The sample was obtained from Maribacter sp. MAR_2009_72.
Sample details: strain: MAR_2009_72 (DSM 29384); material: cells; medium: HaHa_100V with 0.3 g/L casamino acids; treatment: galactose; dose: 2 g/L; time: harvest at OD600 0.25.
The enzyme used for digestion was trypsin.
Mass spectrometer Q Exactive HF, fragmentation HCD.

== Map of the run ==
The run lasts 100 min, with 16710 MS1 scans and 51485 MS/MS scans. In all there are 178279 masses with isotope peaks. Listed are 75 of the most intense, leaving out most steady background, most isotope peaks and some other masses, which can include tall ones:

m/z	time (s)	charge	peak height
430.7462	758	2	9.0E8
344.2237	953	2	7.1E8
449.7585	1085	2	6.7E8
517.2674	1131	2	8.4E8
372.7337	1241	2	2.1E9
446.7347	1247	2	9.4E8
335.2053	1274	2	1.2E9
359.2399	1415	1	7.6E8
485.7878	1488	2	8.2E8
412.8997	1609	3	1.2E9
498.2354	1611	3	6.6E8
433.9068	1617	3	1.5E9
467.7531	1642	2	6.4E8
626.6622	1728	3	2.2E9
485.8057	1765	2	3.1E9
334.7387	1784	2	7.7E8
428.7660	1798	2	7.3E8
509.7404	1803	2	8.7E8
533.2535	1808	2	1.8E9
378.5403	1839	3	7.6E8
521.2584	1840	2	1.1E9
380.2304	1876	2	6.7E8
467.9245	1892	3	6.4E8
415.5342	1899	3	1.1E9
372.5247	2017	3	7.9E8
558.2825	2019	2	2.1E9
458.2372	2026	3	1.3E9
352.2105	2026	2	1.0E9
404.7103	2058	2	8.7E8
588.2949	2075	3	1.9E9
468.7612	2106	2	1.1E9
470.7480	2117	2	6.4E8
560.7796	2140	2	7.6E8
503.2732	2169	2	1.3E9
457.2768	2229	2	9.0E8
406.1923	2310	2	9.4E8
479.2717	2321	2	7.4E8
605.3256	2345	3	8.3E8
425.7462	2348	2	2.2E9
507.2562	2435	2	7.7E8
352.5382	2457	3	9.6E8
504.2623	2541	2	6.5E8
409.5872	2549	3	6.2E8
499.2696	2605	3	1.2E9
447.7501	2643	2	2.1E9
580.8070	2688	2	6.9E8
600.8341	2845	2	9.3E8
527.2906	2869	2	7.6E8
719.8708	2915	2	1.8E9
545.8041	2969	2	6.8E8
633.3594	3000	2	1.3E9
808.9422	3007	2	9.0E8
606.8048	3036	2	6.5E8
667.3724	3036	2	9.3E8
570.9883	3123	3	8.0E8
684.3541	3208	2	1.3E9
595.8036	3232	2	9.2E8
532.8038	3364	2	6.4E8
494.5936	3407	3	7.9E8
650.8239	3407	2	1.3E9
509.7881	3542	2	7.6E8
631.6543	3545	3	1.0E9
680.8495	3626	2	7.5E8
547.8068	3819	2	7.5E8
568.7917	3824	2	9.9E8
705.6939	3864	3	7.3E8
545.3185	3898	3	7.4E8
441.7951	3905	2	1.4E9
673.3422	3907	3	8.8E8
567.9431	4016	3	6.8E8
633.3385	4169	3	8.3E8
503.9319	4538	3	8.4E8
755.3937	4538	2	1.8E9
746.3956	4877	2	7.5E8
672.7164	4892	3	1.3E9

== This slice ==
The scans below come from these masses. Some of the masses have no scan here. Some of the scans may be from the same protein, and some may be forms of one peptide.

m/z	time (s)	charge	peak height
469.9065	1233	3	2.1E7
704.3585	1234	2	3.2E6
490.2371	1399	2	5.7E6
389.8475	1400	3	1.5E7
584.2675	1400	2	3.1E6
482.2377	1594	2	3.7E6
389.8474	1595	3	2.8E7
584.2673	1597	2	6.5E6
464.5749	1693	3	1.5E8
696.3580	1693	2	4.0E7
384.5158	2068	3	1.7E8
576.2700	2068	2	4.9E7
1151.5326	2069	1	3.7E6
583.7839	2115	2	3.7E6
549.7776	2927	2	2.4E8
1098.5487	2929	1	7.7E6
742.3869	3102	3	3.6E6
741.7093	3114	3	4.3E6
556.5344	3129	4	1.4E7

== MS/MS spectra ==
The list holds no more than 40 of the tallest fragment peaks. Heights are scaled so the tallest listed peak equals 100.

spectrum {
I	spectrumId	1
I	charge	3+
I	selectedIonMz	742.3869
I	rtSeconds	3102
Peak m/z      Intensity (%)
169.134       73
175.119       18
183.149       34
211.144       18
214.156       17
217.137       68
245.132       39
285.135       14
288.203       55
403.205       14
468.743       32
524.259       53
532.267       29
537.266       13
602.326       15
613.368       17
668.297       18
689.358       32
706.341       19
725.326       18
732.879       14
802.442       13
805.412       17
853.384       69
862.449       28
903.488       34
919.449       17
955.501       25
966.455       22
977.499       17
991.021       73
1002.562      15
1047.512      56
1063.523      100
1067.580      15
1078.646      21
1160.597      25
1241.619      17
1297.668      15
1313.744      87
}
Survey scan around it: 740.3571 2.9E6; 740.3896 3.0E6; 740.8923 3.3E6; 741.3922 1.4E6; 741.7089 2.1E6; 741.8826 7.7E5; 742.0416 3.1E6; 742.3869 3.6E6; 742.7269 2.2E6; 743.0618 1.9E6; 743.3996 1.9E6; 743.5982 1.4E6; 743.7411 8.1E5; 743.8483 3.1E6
Peptide call: FHGGHGIVGGQIPLGAGMAFGDK isolated at M+2 (90%)
Explained peaks:
285.135  b2
403.205  b8^2
524.259  b11^2
532.267  y11^2
537.266  y5
668.297  y6
706.341  b7
725.326  y7
805.412  b8
853.384  y9
919.449  b10
966.455  y10
1047.512  b11
1063.523  y11
1160.597  b12

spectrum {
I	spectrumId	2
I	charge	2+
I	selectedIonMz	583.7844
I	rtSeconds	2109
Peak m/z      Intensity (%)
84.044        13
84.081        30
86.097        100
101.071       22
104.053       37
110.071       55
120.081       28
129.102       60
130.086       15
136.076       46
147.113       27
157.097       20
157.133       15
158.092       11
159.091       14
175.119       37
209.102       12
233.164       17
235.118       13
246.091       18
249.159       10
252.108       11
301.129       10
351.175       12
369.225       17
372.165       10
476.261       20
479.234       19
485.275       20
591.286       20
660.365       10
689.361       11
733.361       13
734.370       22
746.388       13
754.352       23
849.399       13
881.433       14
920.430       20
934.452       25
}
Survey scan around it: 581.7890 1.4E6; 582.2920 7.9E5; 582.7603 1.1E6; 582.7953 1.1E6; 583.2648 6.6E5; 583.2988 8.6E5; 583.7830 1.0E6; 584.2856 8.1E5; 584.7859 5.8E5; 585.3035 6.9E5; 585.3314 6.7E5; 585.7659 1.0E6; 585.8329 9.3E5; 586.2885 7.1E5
Peptide call: NHVQPIGMGVD (99%)
Explained peaks:
84.044  imm(Q-NH3)
86.097  imm(L/I)
101.071  imm(Q)
104.053  imm(M)
110.071  imm(H)
246.091  internal GMG
252.108  b2
351.175  b3
479.234  b4
591.286  y6
689.361  b6
746.388  b7
934.452  b9

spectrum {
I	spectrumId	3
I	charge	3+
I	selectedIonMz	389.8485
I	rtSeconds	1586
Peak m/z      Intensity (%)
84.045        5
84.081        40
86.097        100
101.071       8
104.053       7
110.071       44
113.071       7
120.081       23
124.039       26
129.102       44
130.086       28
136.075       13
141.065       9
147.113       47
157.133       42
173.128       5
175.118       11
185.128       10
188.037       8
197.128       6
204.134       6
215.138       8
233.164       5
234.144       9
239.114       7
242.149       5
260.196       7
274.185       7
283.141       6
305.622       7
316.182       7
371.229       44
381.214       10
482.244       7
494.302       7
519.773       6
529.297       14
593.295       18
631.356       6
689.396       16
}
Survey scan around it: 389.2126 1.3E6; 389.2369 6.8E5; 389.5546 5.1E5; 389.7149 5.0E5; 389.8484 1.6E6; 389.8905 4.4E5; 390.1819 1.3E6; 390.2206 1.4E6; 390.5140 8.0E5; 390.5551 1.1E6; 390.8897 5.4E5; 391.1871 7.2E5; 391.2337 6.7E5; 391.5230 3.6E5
Peptide call: GM(ox)GGSMHIFSK (90%); alternatively GMGGSM(ox)HIFSK (10%)
The peaks do not settle the modification site.
Explained peaks under the best match:
84.081  imm(K-NH3)
86.097  imm(L/I)
104.053  imm(M)
110.071  imm(H)
120.081  imm(F)
129.102  y1-H2O
130.086  y1-NH3
141.065  b2-CH4SO
147.113  y1
234.144  y2
316.182  y5^2
381.214  y3
482.244  y9^2
494.302  y4
631.356  y5

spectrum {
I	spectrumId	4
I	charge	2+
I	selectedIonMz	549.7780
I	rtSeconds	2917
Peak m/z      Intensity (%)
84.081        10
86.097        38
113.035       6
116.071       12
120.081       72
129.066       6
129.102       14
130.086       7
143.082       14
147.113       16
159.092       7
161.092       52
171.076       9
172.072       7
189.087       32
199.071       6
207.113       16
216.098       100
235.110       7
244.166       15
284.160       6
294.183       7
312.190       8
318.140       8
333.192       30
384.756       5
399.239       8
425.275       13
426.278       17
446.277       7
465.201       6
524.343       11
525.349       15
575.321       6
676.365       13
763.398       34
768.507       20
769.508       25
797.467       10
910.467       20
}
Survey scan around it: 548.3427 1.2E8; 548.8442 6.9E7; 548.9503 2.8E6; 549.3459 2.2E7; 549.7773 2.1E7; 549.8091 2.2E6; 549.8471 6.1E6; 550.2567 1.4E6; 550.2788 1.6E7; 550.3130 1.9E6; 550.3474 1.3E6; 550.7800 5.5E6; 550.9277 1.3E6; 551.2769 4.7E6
Peptide call: TSFSTEIWK (99%)
Explained peaks:
84.081  imm(K-NH3)
86.097  imm(L/I)
120.081  imm(F)
129.102  y1-H2O
130.086  y1-NH3
147.113  y1
159.092  imm(W)
161.092  a2
171.076  b2-H2O
189.087  b2
207.113  internal SF-CO
235.110  internal SF
333.192  y2
446.277  y3
465.201  internal FSTE
575.321  y4
676.365  y5
763.398  y6
910.467  y7

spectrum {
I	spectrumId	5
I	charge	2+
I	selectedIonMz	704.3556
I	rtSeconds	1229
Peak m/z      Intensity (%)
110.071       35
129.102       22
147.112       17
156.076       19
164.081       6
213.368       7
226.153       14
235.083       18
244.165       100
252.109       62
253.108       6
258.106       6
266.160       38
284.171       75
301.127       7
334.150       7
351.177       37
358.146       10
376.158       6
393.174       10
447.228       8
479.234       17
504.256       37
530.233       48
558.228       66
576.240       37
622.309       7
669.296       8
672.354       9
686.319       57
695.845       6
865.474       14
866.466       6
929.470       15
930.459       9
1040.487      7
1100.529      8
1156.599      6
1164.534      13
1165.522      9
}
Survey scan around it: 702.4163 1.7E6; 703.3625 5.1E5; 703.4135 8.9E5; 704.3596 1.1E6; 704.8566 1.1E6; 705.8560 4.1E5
Against scan 2, the neutral mass is about 241.14 Da heavier. Recurring here: that scan's b2, b3 and b4.
Peptide call: NHVQPIGM(ox)GVDPK (90%)
Explained peaks:
110.071  imm(H)
129.102  y1-H2O
147.112  y1
226.153  y2-H2O
235.083  b2-NH3
244.165  y2
252.109  b2
334.150  b3-NH3
351.177  b3
479.234  b4
672.354  parent-CH4SO^2
695.845  parent-NH3^2
865.474  y9-CH4SO
929.470  y9
1156.599  y11
1164.534  b11

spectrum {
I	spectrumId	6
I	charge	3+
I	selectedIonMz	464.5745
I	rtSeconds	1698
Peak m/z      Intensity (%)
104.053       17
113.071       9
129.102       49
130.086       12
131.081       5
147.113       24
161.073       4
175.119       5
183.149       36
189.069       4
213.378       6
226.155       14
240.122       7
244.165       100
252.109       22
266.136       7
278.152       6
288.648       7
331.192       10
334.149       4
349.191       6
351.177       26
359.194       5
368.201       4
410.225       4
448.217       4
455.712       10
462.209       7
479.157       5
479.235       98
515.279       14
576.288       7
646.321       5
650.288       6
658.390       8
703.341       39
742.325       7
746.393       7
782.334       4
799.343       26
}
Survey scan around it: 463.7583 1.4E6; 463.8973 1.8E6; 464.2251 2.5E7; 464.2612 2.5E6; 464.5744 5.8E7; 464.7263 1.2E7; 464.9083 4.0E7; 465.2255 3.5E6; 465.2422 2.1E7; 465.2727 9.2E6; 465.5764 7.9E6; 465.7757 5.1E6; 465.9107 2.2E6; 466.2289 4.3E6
Relative to scan 5, this peptide measures about 15.99 Da lighter. Shared peaks include that scan's b2, b3, b4, y1 and y2.
Peptide call: NHVQPIGMGVDPK (99%)
Explained peaks:
104.053  imm(M)
129.102  y1-H2O
130.086  y1-NH3
147.113  y1
161.073  internal GM-CO
189.069  internal GM
226.155  y2-H2O
240.122  b4^2
244.165  y2
252.109  b2
288.648  b5^2
334.149  b3-NH3
351.177  b3
359.194  y3
462.209  b4-NH3
479.235  b4
515.279  y5
576.288  b5
646.321  y6
703.341  y7
746.393  b7

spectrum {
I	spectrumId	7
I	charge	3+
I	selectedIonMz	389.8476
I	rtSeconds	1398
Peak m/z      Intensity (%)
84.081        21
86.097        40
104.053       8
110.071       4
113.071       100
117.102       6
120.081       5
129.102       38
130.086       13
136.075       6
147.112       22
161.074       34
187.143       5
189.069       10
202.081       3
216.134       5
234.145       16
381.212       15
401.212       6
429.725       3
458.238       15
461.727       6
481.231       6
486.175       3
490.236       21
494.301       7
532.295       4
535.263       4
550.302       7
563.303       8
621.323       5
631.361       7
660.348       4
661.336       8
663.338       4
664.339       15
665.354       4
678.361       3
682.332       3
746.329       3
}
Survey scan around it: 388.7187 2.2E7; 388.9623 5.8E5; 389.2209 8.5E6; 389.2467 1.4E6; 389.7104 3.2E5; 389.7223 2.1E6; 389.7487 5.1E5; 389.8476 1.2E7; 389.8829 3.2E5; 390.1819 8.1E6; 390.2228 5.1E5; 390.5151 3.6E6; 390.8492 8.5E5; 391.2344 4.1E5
Same precursor as scan 3, but 3 min earlier. A modification may sit on another residue here, which would move the fragments between the two sites. Shared peaks include scan 3's y1, y2, y3, y4 and y5.
Peptide call: GMGGSM(ox)HIFSK (99%)
Explained peaks:
84.081  imm(K-NH3)
86.097  imm(L/I)
104.053  imm(M)
110.071  imm(H)
120.081  imm(F)
129.102  y1-H2O
130.086  y1-NH3
147.112  y1
161.074  a2
189.069  b2
202.081  internal GGS
216.134  y2-H2O
234.145  y2
381.212  y3
429.725  y8-CH4SO^2
458.238  y9-CH4SO^2
461.727  y8^2
481.231  y9-H2O^2
490.236  y9^2
494.301  y4
631.361  y5

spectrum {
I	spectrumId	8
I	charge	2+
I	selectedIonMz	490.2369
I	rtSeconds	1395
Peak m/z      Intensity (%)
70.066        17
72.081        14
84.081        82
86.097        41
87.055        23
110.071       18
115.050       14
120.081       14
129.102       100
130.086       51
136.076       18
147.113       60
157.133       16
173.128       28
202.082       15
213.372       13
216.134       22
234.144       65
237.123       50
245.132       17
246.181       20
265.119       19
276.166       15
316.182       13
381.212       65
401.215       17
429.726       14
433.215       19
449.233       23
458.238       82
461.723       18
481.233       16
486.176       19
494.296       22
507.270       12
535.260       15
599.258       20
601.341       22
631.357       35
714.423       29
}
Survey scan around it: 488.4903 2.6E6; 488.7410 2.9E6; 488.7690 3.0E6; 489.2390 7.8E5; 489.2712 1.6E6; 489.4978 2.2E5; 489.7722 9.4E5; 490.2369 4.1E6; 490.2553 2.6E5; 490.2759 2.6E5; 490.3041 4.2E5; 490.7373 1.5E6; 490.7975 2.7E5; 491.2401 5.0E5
Relative to scan 7, this peptide measures about 188.06 Da lighter. The two peak together, so the shorter may have broken off the longer in the ion source. The peaks in common include scan 7's y1, y2, y3, y4, y5 and y8^2.
Peptide call: GGSM(ox)HIFSK (99%)
Explained peaks:
84.081  imm(K-NH3)
86.097  imm(L/I)
87.055  a2
110.071  imm(H)
115.050  b2
120.081  imm(F)
129.102  y1-H2O
130.086  y1-NH3
147.113  y1
202.082  b3
216.134  y2-H2O
234.144  y2
316.182  y5^2
381.212  y3
401.215  y7-CH4SO^2
429.726  y8-CH4SO^2
433.215  y7^2
458.238  parent-CH4SO^2
461.723  y8^2
481.233  parent-H2O^2
486.176  b5
494.296  y4
535.260  b6-CH4SO
599.258  b6
631.357  y5

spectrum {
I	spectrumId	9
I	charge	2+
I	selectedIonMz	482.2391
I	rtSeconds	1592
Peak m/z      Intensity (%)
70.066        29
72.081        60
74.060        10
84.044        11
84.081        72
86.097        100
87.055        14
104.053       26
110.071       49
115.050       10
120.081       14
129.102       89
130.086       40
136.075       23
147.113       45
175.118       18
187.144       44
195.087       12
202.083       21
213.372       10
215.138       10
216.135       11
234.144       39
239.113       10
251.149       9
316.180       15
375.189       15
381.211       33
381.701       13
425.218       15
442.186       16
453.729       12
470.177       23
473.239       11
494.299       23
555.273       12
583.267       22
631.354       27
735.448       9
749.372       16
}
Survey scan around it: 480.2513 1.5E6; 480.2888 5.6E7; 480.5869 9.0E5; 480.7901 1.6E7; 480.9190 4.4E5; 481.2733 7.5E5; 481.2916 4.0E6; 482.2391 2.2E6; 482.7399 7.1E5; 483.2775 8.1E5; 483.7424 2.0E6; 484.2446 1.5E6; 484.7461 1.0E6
Relative to scan 8, the neutral mass is about 16.00 Da lighter. The peaks in common include scan 8's b2, b3, y1, y2, y3, y4, y5 and y5^2. Shifted by that mass, divided by the ion's charge: that scan's b5 to 470.177, b6 to 583.267, y7^2 to 425.218, y8^2 to 453.729.
Peptide call: GGSMHIFSK (99%)
Explained peaks:
84.081  imm(K-NH3)
86.097  imm(L/I)
87.055  a2
104.053  imm(M)
110.071  imm(H)
115.050  b2
120.081  imm(F)
129.102  y1-H2O
130.086  y1-NH3
147.113  y1
202.083  b3
216.135  y2-H2O
234.144  y2
251.149  internal HI
316.180  y5^2
381.211  y3
381.701  y6^2
425.218  y7^2
442.186  a5
453.729  y8^2
470.177  b5
473.239  parent-H2O^2
494.299  y4
555.273  a6
583.267  b6
631.354  y5

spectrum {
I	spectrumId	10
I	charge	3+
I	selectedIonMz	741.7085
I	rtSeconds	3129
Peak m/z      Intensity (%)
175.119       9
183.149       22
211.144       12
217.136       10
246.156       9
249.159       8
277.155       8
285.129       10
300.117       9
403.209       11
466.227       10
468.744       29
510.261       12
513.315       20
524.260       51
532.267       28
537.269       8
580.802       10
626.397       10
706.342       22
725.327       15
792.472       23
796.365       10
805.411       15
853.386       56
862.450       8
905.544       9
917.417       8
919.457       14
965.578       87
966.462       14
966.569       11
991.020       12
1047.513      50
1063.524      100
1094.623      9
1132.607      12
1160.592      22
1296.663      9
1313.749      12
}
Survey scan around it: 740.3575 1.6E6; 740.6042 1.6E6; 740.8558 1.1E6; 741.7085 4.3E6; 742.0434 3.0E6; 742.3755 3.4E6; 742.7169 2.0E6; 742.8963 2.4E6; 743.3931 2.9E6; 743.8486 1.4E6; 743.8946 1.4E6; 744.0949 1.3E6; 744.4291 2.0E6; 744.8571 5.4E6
Peptide call: FHGGHGIVGGQIPLGAGMAFGDK (99%)
Explained peaks:
183.149  internal IP-CO
211.144  internal IP
403.209  b8^2
466.227  y4
524.260  b11^2
532.267  y11^2
537.269  y5
580.802  b12^2
706.342  b7
725.327  y7
796.365  y8
805.411  b8
853.386  y9
919.457  b10
1047.513  b11
1063.524  y11
1132.607  a12
1160.592  b12
Likely co-fragmented peptide: TSEAEPLEIPLQR, charge 2, m/z 741.89; its peaks: y1 175.119, y4 513.315, y5 626.397, y8 965.578, y9 1094.623

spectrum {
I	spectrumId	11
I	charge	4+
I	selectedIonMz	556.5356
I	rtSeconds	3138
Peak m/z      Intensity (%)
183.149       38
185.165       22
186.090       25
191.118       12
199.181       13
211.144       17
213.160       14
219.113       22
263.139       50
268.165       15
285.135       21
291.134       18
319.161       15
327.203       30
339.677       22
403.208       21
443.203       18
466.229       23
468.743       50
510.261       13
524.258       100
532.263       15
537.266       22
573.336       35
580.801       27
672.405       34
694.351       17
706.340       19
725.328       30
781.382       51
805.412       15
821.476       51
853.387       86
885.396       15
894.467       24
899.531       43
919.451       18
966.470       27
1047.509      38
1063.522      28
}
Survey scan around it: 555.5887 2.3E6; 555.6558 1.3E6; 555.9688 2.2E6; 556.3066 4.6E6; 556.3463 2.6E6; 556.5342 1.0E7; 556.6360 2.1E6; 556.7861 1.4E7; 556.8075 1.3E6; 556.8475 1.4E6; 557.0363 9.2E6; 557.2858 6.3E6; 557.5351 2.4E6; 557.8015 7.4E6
The same neutral mass as scan 10, at another charge and at about the same time. Shared peaks include that scan's b11^2, b12^2, y4, y5, y7, y9, y11 and y11^2.
Peptide call: FHGGHGIVGGQIPLGAGMAFGDK (99%)
Explained peaks:
183.149  internal IP-CO
185.165  internal IV-CO
191.118  internal AF-CO
211.144  internal IP
213.160  internal IV
219.113  internal AF
268.165  internal PLG
285.135  b2
319.161  y3
327.203  internal GIVG
403.208  b8^2
466.229  y4
524.258  b11^2
532.263  y11^2
537.266  y5
580.801  b12^2
706.340  b7
725.328  y7
805.412  b8
853.387  y9
919.451  b10
966.470  y10
1047.509  b11
1063.522  y11

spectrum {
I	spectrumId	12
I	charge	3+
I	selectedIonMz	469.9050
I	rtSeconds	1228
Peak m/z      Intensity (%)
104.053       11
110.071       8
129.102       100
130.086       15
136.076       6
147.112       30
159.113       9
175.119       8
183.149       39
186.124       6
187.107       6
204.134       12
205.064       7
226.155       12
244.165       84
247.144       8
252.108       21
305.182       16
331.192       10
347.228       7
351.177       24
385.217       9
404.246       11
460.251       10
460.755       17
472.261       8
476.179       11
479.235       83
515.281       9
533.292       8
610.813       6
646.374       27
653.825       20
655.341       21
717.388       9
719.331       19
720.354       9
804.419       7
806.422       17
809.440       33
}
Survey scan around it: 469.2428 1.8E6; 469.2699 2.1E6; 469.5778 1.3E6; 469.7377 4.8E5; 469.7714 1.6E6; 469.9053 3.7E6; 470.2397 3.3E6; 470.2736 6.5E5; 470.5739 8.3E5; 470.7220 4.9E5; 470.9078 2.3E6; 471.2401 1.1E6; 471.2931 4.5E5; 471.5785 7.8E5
Same neutral mass as scan 5, in a different charge state and at about the same time. Recurring here: that scan's b2, b3, b4, y1 and y2.
Peptide call: NHVQPIGM(ox)GVDPK (99%)
Explained peaks:
104.053  imm(M)
110.071  imm(H)
129.102  y1-H2O
130.086  y1-NH3
147.112  y1
226.155  y2-H2O
244.165  y2
252.108  b2
351.177  b3
479.235  b4
515.281  y5
655.341  y7-CH4SO
719.331  y7

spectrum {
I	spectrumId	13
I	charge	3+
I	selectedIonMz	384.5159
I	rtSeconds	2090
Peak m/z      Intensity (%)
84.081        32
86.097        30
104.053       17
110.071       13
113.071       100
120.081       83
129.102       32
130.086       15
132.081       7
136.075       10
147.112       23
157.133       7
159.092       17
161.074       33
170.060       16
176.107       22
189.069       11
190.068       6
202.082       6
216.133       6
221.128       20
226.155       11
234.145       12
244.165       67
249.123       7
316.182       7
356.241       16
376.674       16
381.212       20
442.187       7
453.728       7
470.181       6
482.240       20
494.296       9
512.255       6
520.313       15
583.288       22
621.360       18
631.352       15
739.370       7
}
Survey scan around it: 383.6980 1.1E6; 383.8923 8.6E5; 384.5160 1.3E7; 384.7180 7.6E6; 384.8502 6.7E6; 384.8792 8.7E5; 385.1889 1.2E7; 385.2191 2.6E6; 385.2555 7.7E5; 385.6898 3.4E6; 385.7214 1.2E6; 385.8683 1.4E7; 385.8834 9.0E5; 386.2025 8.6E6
Against scan 7, the neutral mass is about 16.00 Da lighter. Recurring here: scan 7's b2, y1, y2, y3, y4 and y5. Shifted by that mass, divided by the ion's charge: scan 7's y8^2 to 453.728, y9^2 to 482.240.
Peptide call: GMGGSMHIFSK (99%)
Explained peaks:
84.081  imm(K-NH3)
86.097  imm(L/I)
104.053  imm(M)
110.071  imm(H)
120.081  imm(F)
129.102  y1-H2O
130.086  y1-NH3
147.112  y1
161.074  a2
189.069  b2
202.082  internal GGS
216.133  y2-H2O
234.145  y2
316.182  y5^2
381.212  y3
453.728  y8^2
482.240  y9^2
494.296  y4
631.352  y5

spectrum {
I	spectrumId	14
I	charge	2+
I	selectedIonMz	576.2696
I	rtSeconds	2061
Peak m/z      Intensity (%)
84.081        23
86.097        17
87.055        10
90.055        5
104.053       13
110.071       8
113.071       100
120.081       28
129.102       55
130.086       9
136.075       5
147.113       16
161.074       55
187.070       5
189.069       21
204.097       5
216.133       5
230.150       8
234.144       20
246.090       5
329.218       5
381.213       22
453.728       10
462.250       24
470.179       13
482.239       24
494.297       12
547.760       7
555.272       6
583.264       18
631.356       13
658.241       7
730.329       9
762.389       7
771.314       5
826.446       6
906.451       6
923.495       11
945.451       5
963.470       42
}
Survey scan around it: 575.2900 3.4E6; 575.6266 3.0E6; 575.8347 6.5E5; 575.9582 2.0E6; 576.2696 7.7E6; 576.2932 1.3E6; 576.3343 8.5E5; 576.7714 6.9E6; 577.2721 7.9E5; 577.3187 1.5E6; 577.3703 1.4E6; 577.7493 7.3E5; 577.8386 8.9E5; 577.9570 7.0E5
The same neutral mass as scan 13, in a different charge state and at about the same time. Recurring here: scan 13's b2, y1, y2, y3, y4, y5, y8^2 and y9^2.
Peptide call: GMGGSMHIFSK (99%)
Explained peaks:
84.081  imm(K-NH3)
86.097  imm(L/I)
104.053  imm(M)
110.071  imm(H)
120.081  imm(F)
129.102  y1-H2O
130.086  y1-NH3
147.113  y1
161.074  a2
189.069  b2
216.133  y2-H2O
234.144  y2
246.090  b3
381.213  y3
453.728  y8^2
482.239  y9^2
494.297  y4
547.760  y10^2
631.356  y5
658.241  b7
762.389  y6
906.451  y8
945.451  y9-H2O
963.470  y9

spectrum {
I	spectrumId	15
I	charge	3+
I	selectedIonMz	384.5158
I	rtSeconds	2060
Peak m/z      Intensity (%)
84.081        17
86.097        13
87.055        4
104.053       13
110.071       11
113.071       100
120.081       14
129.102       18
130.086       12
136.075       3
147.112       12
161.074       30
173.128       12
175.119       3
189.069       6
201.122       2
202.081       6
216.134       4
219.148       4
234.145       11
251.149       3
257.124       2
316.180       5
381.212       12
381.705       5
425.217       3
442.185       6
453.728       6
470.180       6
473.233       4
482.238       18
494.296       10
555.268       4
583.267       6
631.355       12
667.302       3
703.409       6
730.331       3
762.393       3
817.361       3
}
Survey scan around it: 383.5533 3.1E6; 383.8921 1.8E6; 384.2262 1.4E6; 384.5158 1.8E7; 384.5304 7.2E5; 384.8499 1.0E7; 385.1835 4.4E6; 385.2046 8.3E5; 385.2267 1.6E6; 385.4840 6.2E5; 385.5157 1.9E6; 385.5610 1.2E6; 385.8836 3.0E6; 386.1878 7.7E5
The same precursor as scan 13. Shared peaks include scan 13's y1, y2, y3, y4, y5, y5^2, y8^2 and y9^2.
Peptide call: GMGGSMHIFSK (99%)
Explained peaks:
84.081  imm(K-NH3)
86.097  imm(L/I)
104.053  imm(M)
110.071  imm(H)
120.081  imm(F)
129.102  y1-H2O
130.086  y1-NH3
147.112  y1
161.074  a2
189.069  b2
202.081  internal GGS
216.134  y2-H2O
234.145  y2
251.149  internal HI
316.180  y5^2
381.212  y3
381.705  y6^2
425.217  y7^2
453.728  y8^2
473.233  y9-H2O^2
482.238  y9^2
494.296  y4
631.355  y5
762.393  y6

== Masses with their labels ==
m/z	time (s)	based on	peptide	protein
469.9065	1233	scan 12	NHVQPIGM(ox)GVDPK	pdhA
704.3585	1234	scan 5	NHVQPIGM(ox)GVDPK	pdhA
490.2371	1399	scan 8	GGSM(ox)HIFSK	pdhA
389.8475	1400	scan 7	GMGGSM(ox)HIFSK	pdhA
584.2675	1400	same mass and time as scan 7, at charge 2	GMGGSM(ox)HIFSK	pdhA
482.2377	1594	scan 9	GGSMHIFSK	pdhA
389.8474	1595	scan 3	GM(ox)GGSMHIFSK (site uncertain)	pdhA
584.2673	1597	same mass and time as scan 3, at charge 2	GM(ox)GGSMHIFSK (site uncertain)	pdhA
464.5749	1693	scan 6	NHVQPIGMGVDPK	pdhA
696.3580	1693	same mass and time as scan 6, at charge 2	NHVQPIGMGVDPK	pdhA
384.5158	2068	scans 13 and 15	GMGGSMHIFSK	pdhA
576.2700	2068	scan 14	GMGGSMHIFSK	pdhA
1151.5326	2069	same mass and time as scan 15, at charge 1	GMGGSMHIFSK	pdhA
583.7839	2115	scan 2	NHVQPIGMGVD	pdhA
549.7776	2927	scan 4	TSFSTEIWK	pdhA
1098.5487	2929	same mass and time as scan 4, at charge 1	TSFSTEIWK	pdhA
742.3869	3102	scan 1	FHGGHGIVGGQIPLGAGMAFGDK isolated at M+2	pdhA
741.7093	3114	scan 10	FHGGHGIVGGQIPLGAGMAFGDK	pdhA
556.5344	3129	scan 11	FHGGHGIVGGQIPLGAGMAFGDK	pdhA

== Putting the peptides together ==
- Scans 1, 2, 3, 4, 5, 6, 7, 8, 9, 10, 11, 12, 13, 14 and 15: 6 peptides of Pyruvate dehydrogenase E1 component subunit alpha (pdhA, A0A1H4JLE7, Maribacter dokdonensis). These scans cover residues 69-81, 97-107, 111-133 and 187-195 of its 332 residues.